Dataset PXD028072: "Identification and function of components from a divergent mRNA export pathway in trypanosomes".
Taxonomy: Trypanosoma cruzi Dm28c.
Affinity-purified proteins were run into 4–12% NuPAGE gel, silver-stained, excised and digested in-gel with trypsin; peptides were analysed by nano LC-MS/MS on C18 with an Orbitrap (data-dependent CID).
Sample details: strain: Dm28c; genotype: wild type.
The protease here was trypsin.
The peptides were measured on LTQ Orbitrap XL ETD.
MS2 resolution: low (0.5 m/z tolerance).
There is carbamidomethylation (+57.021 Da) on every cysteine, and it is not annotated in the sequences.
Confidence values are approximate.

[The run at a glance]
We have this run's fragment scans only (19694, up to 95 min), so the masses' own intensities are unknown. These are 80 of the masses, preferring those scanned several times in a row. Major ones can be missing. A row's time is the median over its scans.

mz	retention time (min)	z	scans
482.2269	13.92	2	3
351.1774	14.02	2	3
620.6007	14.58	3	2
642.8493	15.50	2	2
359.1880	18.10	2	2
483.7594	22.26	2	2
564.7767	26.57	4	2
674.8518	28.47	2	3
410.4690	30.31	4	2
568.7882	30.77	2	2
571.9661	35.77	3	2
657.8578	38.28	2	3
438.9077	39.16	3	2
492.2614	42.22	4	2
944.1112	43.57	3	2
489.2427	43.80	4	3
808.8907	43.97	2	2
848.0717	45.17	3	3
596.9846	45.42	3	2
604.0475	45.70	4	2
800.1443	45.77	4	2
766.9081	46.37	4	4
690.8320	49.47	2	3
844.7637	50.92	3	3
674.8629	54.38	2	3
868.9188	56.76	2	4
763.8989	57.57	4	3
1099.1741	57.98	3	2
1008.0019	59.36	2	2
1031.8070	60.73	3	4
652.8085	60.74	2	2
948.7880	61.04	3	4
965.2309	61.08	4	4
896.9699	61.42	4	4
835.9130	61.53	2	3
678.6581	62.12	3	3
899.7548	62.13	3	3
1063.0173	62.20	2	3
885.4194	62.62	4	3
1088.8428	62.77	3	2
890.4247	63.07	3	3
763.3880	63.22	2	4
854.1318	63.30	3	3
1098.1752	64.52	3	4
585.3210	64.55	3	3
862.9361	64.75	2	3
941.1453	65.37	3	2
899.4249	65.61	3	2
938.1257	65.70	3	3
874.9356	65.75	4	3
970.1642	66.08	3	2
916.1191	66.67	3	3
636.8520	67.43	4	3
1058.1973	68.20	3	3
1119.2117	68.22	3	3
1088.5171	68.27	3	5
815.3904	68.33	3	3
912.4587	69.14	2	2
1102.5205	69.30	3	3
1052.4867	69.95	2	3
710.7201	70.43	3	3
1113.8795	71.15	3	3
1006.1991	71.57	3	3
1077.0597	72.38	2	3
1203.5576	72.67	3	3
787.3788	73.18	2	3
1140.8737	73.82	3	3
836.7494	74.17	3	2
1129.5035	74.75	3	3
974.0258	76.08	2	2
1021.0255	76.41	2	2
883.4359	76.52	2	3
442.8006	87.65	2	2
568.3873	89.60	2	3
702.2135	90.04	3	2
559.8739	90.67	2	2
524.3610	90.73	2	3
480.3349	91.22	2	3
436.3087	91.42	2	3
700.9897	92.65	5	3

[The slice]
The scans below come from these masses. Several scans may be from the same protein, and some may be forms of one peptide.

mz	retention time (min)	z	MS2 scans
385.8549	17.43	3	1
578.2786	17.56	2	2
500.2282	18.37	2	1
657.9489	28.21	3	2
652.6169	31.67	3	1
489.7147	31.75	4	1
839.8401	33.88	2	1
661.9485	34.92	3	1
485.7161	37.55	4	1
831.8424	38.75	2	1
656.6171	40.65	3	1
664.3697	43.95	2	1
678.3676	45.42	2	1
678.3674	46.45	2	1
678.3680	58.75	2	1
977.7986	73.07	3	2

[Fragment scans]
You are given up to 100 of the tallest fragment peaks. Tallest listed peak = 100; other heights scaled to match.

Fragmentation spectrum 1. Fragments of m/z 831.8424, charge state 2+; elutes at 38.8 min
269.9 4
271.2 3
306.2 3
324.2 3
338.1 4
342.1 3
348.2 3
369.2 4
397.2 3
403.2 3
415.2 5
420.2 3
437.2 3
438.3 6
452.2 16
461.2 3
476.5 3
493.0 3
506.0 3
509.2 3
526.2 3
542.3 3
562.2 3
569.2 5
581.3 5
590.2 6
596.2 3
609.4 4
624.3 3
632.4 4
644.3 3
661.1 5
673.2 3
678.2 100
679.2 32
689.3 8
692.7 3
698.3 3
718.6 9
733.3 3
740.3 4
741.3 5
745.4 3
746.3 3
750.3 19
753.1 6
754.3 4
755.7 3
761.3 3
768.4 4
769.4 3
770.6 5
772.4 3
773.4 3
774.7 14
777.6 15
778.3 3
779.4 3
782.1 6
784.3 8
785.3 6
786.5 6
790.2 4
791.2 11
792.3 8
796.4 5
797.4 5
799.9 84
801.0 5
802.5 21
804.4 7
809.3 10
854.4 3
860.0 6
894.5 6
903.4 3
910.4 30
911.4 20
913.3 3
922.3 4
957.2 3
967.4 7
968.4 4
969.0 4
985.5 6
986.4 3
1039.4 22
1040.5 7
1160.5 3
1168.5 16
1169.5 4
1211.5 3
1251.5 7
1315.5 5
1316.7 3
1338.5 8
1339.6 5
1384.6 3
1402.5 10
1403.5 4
Matched peaks: 338.1 = y2; 348.2 = b3; 452.2 = y3; 581.3 = y4; 596.2 = a5; 624.3 = b5; 678.2 = y5; 679.2 = y5 M+1; 750.3 = y12++; 809.3 = y6; 854.4 = b7; 910.4 = y7; 911.4 = y7 M+1; 1039.4 = y8; 1040.5 = y8 M+1; 1168.5 = y9; 1169.5 = y9 M+1; 1211.5 = b10; 1315.5 = y10; 1316.7 = y10 M+1; 1384.6 = y11-H2O; 1402.5 = y11; 1403.5 = y11 M+1
Call: YPSM(ox)EETMPENYR
Chance of being right: 99%

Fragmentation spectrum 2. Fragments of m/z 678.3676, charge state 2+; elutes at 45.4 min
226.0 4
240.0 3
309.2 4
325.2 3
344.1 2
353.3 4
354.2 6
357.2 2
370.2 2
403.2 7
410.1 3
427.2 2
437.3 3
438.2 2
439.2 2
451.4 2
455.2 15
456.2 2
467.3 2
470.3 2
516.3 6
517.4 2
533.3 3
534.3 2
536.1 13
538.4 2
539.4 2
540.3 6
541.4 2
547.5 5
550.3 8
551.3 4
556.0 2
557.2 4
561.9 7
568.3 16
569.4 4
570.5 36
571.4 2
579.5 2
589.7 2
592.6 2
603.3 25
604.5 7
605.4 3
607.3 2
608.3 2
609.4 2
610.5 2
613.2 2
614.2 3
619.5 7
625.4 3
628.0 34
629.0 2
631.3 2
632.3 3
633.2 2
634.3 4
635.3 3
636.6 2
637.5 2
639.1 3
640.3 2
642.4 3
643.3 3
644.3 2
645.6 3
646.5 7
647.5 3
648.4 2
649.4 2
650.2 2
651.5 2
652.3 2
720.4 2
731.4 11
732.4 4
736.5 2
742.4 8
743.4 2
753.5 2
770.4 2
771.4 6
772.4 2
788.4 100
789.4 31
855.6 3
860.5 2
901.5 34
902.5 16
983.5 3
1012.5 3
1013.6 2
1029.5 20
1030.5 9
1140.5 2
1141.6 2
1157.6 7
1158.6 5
Matched peaks: 309.2 = b3-H2O; 403.2 = y3; 455.2 = b4; 456.2 = b4 M+1; 516.3 = y4; 517.4 = y4 M+1; 540.3 = a5; 550.3 = b5-H2O; 568.3 = b5; 569.4 = b5 M+1; 570.5 = y10-H2O++; 603.3 = y5; 604.5 = y5 M+1; 607.3 = b6-H2O; 625.4 = b6; 628.0 = y11++; 731.4 = y6; 732.4 = y6 M+1; 753.5 = b7; 771.4 = y7-NH3; 772.4 = y7-NH3 M+1; 788.4 = y7; 789.4 = y7 M+1; 901.5 = y8; 902.5 = y8 M+1; 1012.5 = y9-NH3; 1013.6 = y9-NH3 M+1; 1029.5 = y9; 1030.5 = y9 M+1; 1157.6 = y10; 1158.6 = y10 M+1
Call: TPQQIGQSLS(fo)LR
Chance of being right: 85%

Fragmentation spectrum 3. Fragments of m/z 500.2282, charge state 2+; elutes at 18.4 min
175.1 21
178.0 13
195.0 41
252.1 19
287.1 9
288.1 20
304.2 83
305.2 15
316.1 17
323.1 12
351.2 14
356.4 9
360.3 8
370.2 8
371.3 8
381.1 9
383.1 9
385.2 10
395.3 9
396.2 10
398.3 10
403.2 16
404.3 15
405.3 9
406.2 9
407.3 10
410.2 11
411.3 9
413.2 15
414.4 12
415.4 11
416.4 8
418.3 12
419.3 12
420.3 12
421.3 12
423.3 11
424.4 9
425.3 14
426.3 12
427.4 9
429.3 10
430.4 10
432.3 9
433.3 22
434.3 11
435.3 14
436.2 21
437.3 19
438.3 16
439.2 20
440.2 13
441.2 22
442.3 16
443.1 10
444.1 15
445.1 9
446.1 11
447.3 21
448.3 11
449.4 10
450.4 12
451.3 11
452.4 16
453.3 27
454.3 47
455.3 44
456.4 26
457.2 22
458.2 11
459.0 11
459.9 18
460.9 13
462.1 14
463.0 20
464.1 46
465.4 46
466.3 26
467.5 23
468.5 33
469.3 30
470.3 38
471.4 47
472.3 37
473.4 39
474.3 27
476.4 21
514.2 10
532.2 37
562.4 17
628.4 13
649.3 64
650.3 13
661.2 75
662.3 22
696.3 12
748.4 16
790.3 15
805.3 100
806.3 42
Matched peaks: 175.1 = y1; 195.0 = b2; 252.1 = b3; 304.2 = y2; 351.2 = b4; 433.3 = y3; 649.3 = y5; 650.3 = y5 M+1; 696.3 = b7; 748.4 = y6; 805.3 = y7; 806.3 = y7 M+1
Call: GHGVSEEER
Chance of being right: 99%

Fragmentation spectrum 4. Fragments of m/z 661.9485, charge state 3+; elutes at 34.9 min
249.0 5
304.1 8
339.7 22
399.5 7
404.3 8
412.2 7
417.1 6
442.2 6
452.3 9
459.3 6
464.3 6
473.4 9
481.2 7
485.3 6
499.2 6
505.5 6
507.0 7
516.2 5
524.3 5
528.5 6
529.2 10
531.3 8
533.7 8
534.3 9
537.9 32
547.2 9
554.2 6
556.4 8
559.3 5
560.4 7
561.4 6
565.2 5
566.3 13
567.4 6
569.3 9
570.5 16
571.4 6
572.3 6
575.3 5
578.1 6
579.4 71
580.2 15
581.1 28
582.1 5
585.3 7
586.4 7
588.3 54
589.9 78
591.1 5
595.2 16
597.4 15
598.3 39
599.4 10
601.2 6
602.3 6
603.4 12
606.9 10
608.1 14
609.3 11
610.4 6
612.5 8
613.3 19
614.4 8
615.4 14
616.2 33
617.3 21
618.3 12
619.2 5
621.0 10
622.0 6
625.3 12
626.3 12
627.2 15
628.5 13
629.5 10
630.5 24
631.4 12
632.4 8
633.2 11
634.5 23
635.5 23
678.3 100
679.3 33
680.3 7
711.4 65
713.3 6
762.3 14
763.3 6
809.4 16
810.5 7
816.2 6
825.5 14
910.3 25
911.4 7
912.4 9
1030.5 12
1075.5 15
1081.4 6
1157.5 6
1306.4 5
Against scan 1, this peptide measures about 321.15 Da heavier. Shared peaks include scan 1's y3, y4, y5, y6 and y7.
Matched peaks: 304.1 = b2-H2O; 339.7 = y5++; 452.3 = y3; 473.4 = b7++; 485.3 = b3; 537.9 = b8++; 565.2 = b4-NH3; 579.4 = b9-H2O++; 581.1 = y4; 588.3 = b9++; 678.3 = y5; 679.3 = y5 M+1; 809.4 = y6; 810.5 = y6 M+1; 816.2 = b6; 910.3 = y7; 911.4 = y7 M+1; 1306.4 = b10
Call: (fo)-HRYPSM(ox)EETMPENYR
Chance of being right: 60%
Also possible: HRYPS(fo)M(ox)EETMPENYR, probability 20%

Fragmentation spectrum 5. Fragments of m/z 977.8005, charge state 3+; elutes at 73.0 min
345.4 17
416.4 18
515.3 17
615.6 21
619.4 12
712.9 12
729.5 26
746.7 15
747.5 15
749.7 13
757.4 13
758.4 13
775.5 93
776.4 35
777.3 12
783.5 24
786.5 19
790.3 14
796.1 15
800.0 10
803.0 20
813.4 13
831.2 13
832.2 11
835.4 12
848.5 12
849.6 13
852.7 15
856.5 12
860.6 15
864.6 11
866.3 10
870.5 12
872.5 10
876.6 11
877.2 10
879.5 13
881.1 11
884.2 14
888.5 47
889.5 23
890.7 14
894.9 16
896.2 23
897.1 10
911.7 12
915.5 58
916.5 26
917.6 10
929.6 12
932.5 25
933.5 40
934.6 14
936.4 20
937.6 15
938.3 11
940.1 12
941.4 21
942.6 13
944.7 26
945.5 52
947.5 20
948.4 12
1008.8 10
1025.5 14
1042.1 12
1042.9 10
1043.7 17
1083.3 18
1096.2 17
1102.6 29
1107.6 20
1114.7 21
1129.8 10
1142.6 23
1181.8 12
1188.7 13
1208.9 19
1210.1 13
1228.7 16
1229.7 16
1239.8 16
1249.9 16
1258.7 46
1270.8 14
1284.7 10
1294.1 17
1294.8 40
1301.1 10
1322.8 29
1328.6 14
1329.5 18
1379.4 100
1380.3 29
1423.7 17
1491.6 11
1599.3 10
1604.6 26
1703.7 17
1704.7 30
Matched peaks: 345.4 = y3; 416.4 = y4; 515.3 = y5; 729.5 = y7; 852.7 = b15++; 915.5 = y9; 916.5 = y9 M+1; 1043.7 = y10; 1114.7 = y11; 1142.6 = b10; 1228.7 = y12; 1258.7 = b23++; 1294.1 = b24++; 1322.8 = b25++; 1328.6 = b12; 1379.4 = b26++; 1491.6 = b13; 1703.7 = b15
Call: (fo)-SPSTGENFFFGEYLVNAQGEDVVAGIR
Chance of being right: 25%
Also possible: S(fo)PSTGENFFFGEYLVNAQGEDVVAGIR, probability 20%; SPS(fo)TGENFFFGEYLVNAQGEDVVAGIR, probability 20%; SPST(fo)GENFFFGEYLVNAQGEDVVAGIR, probability 15%

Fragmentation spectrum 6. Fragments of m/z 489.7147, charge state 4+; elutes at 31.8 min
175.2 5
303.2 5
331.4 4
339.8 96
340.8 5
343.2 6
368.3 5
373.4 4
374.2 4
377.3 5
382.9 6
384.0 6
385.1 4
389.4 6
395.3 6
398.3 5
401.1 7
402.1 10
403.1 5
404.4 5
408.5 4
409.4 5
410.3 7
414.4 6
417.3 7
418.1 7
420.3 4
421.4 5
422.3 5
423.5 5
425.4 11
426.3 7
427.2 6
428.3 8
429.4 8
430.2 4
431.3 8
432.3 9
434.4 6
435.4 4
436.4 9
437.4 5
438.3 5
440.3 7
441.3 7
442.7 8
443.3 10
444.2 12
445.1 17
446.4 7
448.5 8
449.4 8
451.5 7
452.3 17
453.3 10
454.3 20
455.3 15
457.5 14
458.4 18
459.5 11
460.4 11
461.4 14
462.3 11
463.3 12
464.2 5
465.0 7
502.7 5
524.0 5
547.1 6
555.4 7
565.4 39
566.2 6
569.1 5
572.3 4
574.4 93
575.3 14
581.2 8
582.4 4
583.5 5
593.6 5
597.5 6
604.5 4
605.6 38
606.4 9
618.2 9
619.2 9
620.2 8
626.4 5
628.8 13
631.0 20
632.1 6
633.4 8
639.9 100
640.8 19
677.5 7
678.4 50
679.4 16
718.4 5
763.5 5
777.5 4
Against scan 1, the neutral mass is about 293.16 Da heavier. Recurring here: scan 1's y3, y4 and y5.
Matched peaks: 175.2 = y1; 339.8 = y5++; 452.3 = y3; 457.5 = b3; 565.4 = b9-H2O++; 574.4 = b9++; 581.2 = y4; 631.0 = b10-H2O++; 639.9 = b10++; 678.4 = y5; 679.4 = y5 M+1
Call: HRYPSM(ox)EETMPENYR
Chance of being right: 90%
Also possible: HRYPSMEETM(ox)PENYR, probability 10%

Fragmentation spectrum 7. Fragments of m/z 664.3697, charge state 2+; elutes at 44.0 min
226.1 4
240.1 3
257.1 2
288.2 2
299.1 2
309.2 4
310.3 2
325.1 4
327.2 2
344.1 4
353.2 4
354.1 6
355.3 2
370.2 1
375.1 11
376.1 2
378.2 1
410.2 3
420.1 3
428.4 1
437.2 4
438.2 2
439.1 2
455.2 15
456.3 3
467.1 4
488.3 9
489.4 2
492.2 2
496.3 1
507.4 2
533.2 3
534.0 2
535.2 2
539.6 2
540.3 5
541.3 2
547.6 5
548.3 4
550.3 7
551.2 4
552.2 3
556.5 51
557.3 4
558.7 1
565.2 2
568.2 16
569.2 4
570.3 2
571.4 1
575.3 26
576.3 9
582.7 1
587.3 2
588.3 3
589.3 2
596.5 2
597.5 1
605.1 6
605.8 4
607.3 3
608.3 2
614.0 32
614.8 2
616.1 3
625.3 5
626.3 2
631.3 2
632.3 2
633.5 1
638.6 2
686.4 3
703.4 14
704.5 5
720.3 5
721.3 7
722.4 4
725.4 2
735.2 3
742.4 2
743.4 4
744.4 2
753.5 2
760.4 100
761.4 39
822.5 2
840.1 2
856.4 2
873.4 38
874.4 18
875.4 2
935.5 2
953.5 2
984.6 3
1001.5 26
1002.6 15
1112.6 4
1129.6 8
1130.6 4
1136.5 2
Relative to scan 2, this peptide measures about 28.00 Da lighter. Shared peaks include scan 2's b4, b5 and b6. Moved by the same mass: that scan's y3 to 375.1, y4 to 488.3, y5 to 575.3, y6 to 703.4, y7 to 760.4.
Matched peaks: 309.2 = b3-H2O; 327.2 = b3; 375.1 = y3; 376.1 = y3 M+1; 455.2 = b4; 456.3 = b4 M+1; 488.3 = y4; 489.4 = y4 M+1; 540.3 = a5; 550.3 = b5-H2O; 556.5 = y10-H2O++; 568.2 = b5; 569.2 = b5 M+1; 575.3 = y5; 576.3 = y5 M+1; 607.3 = b6-H2O; 614.0 = y11++; 625.3 = b6; 626.3 = b6 M+1; 686.4 = y6-NH3; 703.4 = y6; 704.5 = y6 M+1; 735.2 = b7-H2O; 743.4 = y7-NH3; 744.4 = y7-NH3 M+1; 760.4 = y7; 761.4 = y7 M+1; 873.4 = y8; 874.4 = y8 M+1; 984.6 = y9-NH3; 1001.5 = y9; 1002.6 = y9 M+1; 1112.6 = y10-NH3; 1129.6 = y10; 1130.6 = y10 M+1
Call: TPQQIGQSLSLR
Chance of being right: 99%

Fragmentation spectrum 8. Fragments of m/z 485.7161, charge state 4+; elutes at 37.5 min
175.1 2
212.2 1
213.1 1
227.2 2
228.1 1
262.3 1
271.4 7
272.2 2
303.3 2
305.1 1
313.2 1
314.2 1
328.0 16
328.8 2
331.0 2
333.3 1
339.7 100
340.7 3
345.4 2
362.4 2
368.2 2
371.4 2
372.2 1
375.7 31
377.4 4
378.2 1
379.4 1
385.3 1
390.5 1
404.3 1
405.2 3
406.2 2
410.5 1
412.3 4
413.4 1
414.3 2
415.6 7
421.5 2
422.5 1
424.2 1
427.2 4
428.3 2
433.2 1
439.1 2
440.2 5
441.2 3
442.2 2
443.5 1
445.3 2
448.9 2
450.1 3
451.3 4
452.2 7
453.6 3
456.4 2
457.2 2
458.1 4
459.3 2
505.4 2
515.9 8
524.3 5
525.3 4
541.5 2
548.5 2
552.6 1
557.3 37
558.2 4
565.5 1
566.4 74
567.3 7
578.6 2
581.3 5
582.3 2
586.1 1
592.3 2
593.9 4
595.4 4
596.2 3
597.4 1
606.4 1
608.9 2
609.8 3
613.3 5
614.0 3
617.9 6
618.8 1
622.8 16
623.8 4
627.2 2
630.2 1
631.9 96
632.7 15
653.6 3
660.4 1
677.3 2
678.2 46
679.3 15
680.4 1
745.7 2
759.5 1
Relative to scan 6, the neutral mass is about 15.99 Da lighter. Shared peaks include that scan's y3, y4, y5 and y5++. Moved by the same mass, divided by the ion's charge: scan 6's b9++ to 566.4, b10++ to 631.9.
Matched peaks: 339.7 = y5++; 452.2 = y3; 557.3 = b9-H2O++; 566.4 = b9++; 581.3 = y4; 582.3 = y4 M+1; 622.8 = b10-H2O++; 631.9 = b10++; 678.2 = y5; 679.3 = y5 M+1
Call: HRYPSMEETMPENYR
Chance of being right: 99%

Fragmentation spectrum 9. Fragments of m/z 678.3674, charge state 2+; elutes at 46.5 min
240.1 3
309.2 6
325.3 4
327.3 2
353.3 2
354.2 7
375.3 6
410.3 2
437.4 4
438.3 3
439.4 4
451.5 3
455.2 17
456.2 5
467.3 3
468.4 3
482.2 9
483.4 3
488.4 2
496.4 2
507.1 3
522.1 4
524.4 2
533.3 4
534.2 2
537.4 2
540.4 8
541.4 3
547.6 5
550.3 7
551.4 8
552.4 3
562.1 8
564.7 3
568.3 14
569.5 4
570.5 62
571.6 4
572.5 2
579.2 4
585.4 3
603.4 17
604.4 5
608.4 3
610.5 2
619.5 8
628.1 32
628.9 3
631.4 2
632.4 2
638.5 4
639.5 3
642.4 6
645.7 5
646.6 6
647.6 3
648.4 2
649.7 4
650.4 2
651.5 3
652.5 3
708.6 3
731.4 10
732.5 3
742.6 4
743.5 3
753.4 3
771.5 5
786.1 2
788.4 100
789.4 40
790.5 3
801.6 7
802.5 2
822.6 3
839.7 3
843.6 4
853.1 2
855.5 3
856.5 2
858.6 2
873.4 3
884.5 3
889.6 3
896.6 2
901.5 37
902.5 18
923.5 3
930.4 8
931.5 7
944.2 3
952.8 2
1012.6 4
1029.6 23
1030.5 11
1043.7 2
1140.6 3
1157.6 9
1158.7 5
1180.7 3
The same precursor as scan 2. A modification may sit on another residue here, which would move the fragments between the two sites. Shared peaks include scan 2's b7, y5, y6, y7, y8, y9, y10 and y11++.
Matched peaks: 309.2 = b3-H2O; 327.3 = b3; 375.3 = y3; 455.2 = b4; 456.2 = b4 M+1; 488.4 = y4; 540.4 = a5; 550.3 = b5-H2O; 551.4 = b5-NH3; 552.4 = b5-NH3 M+1; 568.3 = b5; 569.5 = b5 M+1; 570.5 = y10-H2O++; 603.4 = y5; 604.4 = y5 M+1; 608.4 = b6-NH3; 628.1 = y11++; 731.4 = y6; 732.5 = y6 M+1; 753.4 = b7; 771.5 = y7-NH3; 788.4 = y7; 789.4 = y7 M+1; 884.5 = y8-NH3; 901.5 = y8; 902.5 = y8 M+1; 1012.6 = y9-NH3; 1029.6 = y9; 1030.5 = y9 M+1; 1140.6 = y10-NH3; 1157.6 = y10; 1158.7 = y10 M+1
Call: TPQQIGQS(fo)LSLR
Chance of being right: 85%

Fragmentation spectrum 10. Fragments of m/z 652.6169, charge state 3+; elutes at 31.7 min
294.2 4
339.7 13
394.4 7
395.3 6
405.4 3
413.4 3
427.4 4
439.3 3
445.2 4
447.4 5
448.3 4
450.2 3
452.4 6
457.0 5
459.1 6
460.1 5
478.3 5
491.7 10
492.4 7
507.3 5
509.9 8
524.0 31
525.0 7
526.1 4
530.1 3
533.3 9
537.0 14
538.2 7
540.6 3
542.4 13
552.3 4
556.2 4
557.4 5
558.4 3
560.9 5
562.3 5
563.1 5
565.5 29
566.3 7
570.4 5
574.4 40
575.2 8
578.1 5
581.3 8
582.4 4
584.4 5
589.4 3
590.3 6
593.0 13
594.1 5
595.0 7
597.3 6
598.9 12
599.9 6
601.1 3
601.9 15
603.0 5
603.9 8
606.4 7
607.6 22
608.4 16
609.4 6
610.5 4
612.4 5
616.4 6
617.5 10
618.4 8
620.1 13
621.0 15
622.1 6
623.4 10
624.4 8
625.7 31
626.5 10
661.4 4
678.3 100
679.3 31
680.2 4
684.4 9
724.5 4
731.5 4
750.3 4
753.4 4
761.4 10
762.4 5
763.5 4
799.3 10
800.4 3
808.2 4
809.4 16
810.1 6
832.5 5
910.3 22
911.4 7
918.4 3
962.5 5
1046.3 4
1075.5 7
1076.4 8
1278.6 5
Same neutral mass as scan 6, at another charge and at about the same time. Shared peaks include scan 6's b9++, y3, y4, y5 and y5++.
Matched peaks: 294.2 = b2; 339.7 = y5++; 452.4 = y3; 524.0 = b8++; 565.5 = b9-H2O++; 574.4 = b9++; 581.3 = y4; 582.4 = y4 M+1; 623.4 = b5-H2O; 678.3 = y5; 679.3 = y5 M+1; 750.3 = y12++; 809.4 = y6; 910.3 = y7; 911.4 = y7 M+1; 1046.3 = b8; 1278.6 = b10
Call: HRYPSM(ox)EETMPENYR
Chance of being right: 99%

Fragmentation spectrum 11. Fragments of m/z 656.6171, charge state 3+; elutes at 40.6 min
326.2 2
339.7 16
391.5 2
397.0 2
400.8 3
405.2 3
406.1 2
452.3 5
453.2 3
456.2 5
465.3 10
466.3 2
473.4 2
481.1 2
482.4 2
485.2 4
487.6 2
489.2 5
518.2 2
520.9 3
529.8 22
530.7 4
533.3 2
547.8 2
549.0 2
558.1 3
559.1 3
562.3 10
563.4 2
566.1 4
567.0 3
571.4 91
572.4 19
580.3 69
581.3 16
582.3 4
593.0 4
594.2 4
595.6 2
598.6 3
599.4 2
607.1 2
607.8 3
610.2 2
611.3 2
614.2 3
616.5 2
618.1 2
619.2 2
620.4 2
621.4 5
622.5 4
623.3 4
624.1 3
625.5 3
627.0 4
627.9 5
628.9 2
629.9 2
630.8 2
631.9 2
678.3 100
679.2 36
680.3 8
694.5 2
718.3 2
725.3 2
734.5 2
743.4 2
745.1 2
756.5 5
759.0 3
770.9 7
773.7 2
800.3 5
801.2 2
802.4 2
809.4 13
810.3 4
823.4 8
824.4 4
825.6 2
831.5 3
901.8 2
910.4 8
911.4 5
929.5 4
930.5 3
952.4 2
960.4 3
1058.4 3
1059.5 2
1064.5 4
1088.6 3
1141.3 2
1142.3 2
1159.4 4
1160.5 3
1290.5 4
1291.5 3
Relative to scan 8, this peptide measures about 27.99 Da heavier. The peaks in common include scan 8's y3, y4, y5 and y5++. Shifted by that mass, divided by the ion's charge: that scan's b9++ to 580.3.
Matched peaks: 339.7 = y5++; 452.3 = y3; 465.3 = b7++; 485.2 = b3; 529.8 = b8++; 571.4 = b9-H2O++; 580.3 = b9++; 581.3 = y4; 678.3 = y5; 679.2 = y5 M+1; 800.3 = b6; 801.2 = b6 M+1; 809.4 = y6; 810.3 = y6 M+1; 901.8 = y14++; 910.4 = y7; 1058.4 = b8; 1059.5 = b8 M+1; 1159.4 = b9; 1160.5 = b9 M+1; 1290.5 = b10; 1291.5 = b10 M+1
Call: (fo)-HRYPSMEETMPENYR
Chance of being right: 75%
Also possible: HRYPS(fo)MEETMPENYR, probability 5%

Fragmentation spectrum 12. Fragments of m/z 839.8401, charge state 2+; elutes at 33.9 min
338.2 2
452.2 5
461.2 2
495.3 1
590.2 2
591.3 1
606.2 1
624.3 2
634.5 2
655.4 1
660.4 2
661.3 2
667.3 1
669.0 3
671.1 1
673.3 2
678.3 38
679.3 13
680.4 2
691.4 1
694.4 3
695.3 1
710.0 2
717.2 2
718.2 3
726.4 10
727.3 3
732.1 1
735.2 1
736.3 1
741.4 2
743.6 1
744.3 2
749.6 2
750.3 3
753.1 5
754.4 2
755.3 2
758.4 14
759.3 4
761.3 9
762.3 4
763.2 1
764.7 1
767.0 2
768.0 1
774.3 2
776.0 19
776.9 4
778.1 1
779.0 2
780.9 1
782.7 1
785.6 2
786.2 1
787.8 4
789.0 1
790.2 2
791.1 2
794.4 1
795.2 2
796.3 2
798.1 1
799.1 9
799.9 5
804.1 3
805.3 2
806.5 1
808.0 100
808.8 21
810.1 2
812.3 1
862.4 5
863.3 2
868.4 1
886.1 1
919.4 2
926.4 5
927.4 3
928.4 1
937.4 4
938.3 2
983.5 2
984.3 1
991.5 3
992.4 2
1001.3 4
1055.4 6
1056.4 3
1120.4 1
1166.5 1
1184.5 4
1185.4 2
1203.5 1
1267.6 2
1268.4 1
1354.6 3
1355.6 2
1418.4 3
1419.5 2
Against scan 1, this peptide measures about 16.00 Da heavier. Recurring here: that scan's b5, y2, y3 and y5. Shifted by that mass, divided by the ion's charge: that scan's y7 to 926.4, y8 to 1055.4, y9 to 1184.5, y11 to 1418.4, y12++ to 758.4.
Matched peaks: 338.2 = y2; 452.2 = y3; 624.3 = b5; 661.3 = y5-NH3; 678.3 = y5; 679.3 = y5 M+1; 753.1 = b6; 758.4 = y12++; 926.4 = y7; 927.4 = y7 M+1; 1001.3 = b8; 1055.4 = y8; 1056.4 = y8 M+1; 1184.5 = y9; 1185.4 = y9 M+1; 1418.4 = y11; 1419.5 = y11 M+1
Call: YPSM(ox)EETM(ox)PENYR
Chance of being right: 98%

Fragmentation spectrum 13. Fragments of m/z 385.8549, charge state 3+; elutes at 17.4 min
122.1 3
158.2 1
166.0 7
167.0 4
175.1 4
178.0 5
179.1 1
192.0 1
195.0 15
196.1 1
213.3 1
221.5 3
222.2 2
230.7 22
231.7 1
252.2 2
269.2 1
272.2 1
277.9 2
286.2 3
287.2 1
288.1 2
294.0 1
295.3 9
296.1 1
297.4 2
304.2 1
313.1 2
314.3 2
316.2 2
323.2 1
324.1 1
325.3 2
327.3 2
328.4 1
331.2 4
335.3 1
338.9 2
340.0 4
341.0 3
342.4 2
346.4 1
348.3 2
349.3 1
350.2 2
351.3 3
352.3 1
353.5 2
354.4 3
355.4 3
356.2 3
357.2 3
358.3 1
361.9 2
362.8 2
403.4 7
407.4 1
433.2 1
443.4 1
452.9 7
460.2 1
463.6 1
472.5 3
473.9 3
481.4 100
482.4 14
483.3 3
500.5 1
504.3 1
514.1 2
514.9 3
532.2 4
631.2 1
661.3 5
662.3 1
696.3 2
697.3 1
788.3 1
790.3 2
Relative to scan 3, the neutral mass is about 156.10 Da heavier. Recurring here: scan 3's b2, b4, b7 and y1.
Matched peaks: 175.1 = y1; 195.0 = b2; 230.7 = y3++; 295.3 = y4++; 331.2 = y2; 351.3 = b4; 403.4 = y6++; 452.9 = y7++; 481.4 = y8++; 696.3 = b7; 697.3 = b7 M+1
Call: GHGVSEEERR
Chance of being right: 99%

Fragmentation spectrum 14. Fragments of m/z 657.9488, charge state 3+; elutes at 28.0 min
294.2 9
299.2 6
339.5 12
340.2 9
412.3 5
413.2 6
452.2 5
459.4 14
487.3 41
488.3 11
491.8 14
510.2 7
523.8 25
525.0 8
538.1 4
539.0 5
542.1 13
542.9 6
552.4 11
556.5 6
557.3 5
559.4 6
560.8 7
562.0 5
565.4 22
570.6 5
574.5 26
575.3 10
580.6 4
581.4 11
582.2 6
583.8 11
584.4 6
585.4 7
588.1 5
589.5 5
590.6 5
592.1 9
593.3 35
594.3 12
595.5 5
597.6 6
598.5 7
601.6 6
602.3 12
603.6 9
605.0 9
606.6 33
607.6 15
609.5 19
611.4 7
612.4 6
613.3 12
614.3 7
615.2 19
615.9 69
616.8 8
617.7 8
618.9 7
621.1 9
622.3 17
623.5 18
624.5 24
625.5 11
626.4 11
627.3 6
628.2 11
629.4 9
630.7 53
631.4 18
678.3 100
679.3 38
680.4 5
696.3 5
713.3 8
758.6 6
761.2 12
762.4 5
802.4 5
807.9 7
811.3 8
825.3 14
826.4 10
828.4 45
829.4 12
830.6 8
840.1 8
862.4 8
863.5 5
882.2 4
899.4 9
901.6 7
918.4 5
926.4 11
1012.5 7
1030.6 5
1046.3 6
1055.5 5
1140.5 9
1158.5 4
Against scan 6, this peptide measures about 15.99 Da heavier. Shared peaks include that scan's b9++, y3, y4 and y5.
Matched peaks: 294.2 = b2; 452.2 = y3; 459.4 = b7++; 523.8 = b8++; 565.4 = b9-H2O++; 574.5 = b9++; 581.4 = y4; 613.3 = a5; 678.3 = y5; 679.3 = y5 M+1; 696.3 = b11++; 761.2 = b12++; 825.3 = y6; 899.4 = b14++ or b7-H2O; 926.4 = y7; 1046.3 = b8; 1055.5 = y8
Call: HRYPSM(ox)EETM(ox)PENYR
Chance of being right: 99%

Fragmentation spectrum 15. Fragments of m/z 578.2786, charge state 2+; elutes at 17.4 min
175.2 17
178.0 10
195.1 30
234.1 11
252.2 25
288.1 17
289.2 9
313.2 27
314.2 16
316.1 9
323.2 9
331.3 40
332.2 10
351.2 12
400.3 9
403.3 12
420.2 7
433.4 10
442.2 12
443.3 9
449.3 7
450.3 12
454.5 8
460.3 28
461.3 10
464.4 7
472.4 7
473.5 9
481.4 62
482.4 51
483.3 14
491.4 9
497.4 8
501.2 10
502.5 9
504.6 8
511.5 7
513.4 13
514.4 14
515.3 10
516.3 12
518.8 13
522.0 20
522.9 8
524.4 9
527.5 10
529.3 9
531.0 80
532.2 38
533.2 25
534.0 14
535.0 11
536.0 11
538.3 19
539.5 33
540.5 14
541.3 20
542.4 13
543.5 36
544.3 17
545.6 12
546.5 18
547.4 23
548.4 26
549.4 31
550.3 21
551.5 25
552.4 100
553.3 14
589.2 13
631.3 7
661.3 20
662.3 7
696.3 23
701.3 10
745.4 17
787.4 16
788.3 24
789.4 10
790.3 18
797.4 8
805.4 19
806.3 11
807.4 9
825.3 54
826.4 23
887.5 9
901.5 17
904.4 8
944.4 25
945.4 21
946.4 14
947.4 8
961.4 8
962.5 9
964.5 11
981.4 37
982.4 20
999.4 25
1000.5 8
Same neutral mass as scan 13, in a different charge state and at about the same time. Shared peaks include that scan's b2, b4, b7, y1, y2 and y8++.
Matched peaks: 175.2 = y1; 195.1 = b2; 234.1 = b3-H2O; 252.2 = b3; 313.2 = y2-H2O; 323.2 = a4; 331.3 = y2; 351.2 = b4; 420.2 = b5-H2O; 460.3 = y3; 461.3 = y3 M+1; 472.4 = y8-H2O++; 481.4 = y8++; 696.3 = b7; 701.3 = y5-NH3; 787.4 = y6-H2O; 788.3 = y6-NH3; 789.4 = y6-NH3 M+1; 797.4 = a8; 805.4 = y6; 806.3 = y6 M+1; 825.3 = b8; 826.4 = b8 M+1; 904.4 = y7; 944.4 = y8-NH3; 961.4 = y8; 964.5 = b9-NH3; 981.4 = b9; 982.4 = b9 M+1
Call: GHGVSEEERR
Chance of being right: 99%

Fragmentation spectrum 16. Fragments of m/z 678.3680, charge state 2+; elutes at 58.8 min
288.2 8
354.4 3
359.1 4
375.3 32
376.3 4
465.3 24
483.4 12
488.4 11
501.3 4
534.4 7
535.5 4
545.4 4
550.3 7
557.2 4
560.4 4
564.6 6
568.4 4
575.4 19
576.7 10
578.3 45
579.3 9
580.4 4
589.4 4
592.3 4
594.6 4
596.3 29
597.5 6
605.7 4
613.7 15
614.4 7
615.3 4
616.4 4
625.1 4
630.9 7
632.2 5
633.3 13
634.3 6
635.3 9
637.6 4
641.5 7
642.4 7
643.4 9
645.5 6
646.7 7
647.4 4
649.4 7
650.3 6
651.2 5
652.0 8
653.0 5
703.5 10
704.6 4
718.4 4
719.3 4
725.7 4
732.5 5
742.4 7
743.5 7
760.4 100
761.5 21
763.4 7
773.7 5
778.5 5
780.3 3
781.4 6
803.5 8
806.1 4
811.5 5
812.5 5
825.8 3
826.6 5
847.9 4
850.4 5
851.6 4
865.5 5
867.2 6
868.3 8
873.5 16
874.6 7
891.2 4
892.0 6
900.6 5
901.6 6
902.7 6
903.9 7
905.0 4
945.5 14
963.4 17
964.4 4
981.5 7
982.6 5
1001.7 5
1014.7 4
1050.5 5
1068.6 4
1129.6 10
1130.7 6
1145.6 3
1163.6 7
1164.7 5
Compared with scan 7, this peptide measures about 28.00 Da heavier. The peaks in common include scan 7's y4, y5, y6, y7, y8, y9, y10 and y11++. Shifted by that mass: that scan's b4 to 483.4, b5 to 596.3.
Matched peaks: 288.2 = y2; 375.3 = y3; 376.3 = y3 M+1; 465.3 = b4-H2O; 483.4 = b4; 488.4 = y4; 568.4 = a5; 575.4 = y5; 578.3 = b5-H2O; 596.3 = b5; 597.5 = b5 M+1; 613.7 = y11++; 635.3 = b6-H2O; 703.5 = y6; 704.6 = y6 M+1; 742.4 = y7-H2O; 760.4 = y7; 761.5 = y7 M+1; 763.4 = b7-H2O; 781.4 = b7; 850.4 = b8-H2O; 873.5 = y8; 874.6 = y8 M+1; 963.4 = b9-H2O; 964.4 = b9-H2O M+1; 981.5 = b9; 1001.7 = y9; 1050.5 = b10-H2O; 1068.6 = b10; 1129.6 = y10; 1130.7 = y10 M+1; 1163.6 = b11-H2O; 1164.7 = b11-H2O M+1
Call: T(fo)PQQIGQSLSLR
Chance of being right: 55%
Also possible: (fo)-TPQQIGQSLSLR, probability 35%

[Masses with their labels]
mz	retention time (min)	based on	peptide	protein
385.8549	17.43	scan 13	GHGVSEEERR	ppdk2
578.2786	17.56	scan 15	GHGVSEEERR	ppdk2
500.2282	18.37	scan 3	GHGVSEEER	ppdk2
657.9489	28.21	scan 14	HRYPSM(ox)EETM(ox)PENYR	ppdk2
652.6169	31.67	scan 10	HRYPSM(ox)EETMPENYR	ppdk2
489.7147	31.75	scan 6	HRYPSM(ox)EETMPENYR (site uncertain)	ppdk2
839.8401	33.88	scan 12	YPSM(ox)EETM(ox)PENYR	ppdk2
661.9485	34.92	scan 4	(fo)-HRYPSM(ox)EETMPENYR (uncertain)	ppdk2, if the peptide is right
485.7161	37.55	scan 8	HRYPSMEETMPENYR	ppdk2
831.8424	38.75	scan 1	YPSM(ox)EETMPENYR	ppdk2
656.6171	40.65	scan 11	(fo)-HRYPSMEETMPENYR (site uncertain)	ppdk2
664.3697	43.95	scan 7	TPQQIGQSLSLR	ppdk2
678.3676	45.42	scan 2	TPQQIGQSLS(fo)LR	ppdk2
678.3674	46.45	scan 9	TPQQIGQS(fo)LSLR	ppdk2
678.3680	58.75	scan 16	T(fo)PQQIGQSLSLR (site uncertain)	ppdk2
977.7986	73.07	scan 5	(fo)-SPSTGENFFFGEYLVNAQGEDVVAGIR (site uncertain)	ppdk2

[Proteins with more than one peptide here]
- Scans 1, 2, 3, 5, 6, 7, 8, 9, 10, 11, 12, 13, 14, 15 and 16: 6 peptides of Pyruvate, phosphate dikinase (ppdk2, Q9GN79). These scans cover residues 265-303 and 307-331 of its 913 residues. Scan 4 may belong here too.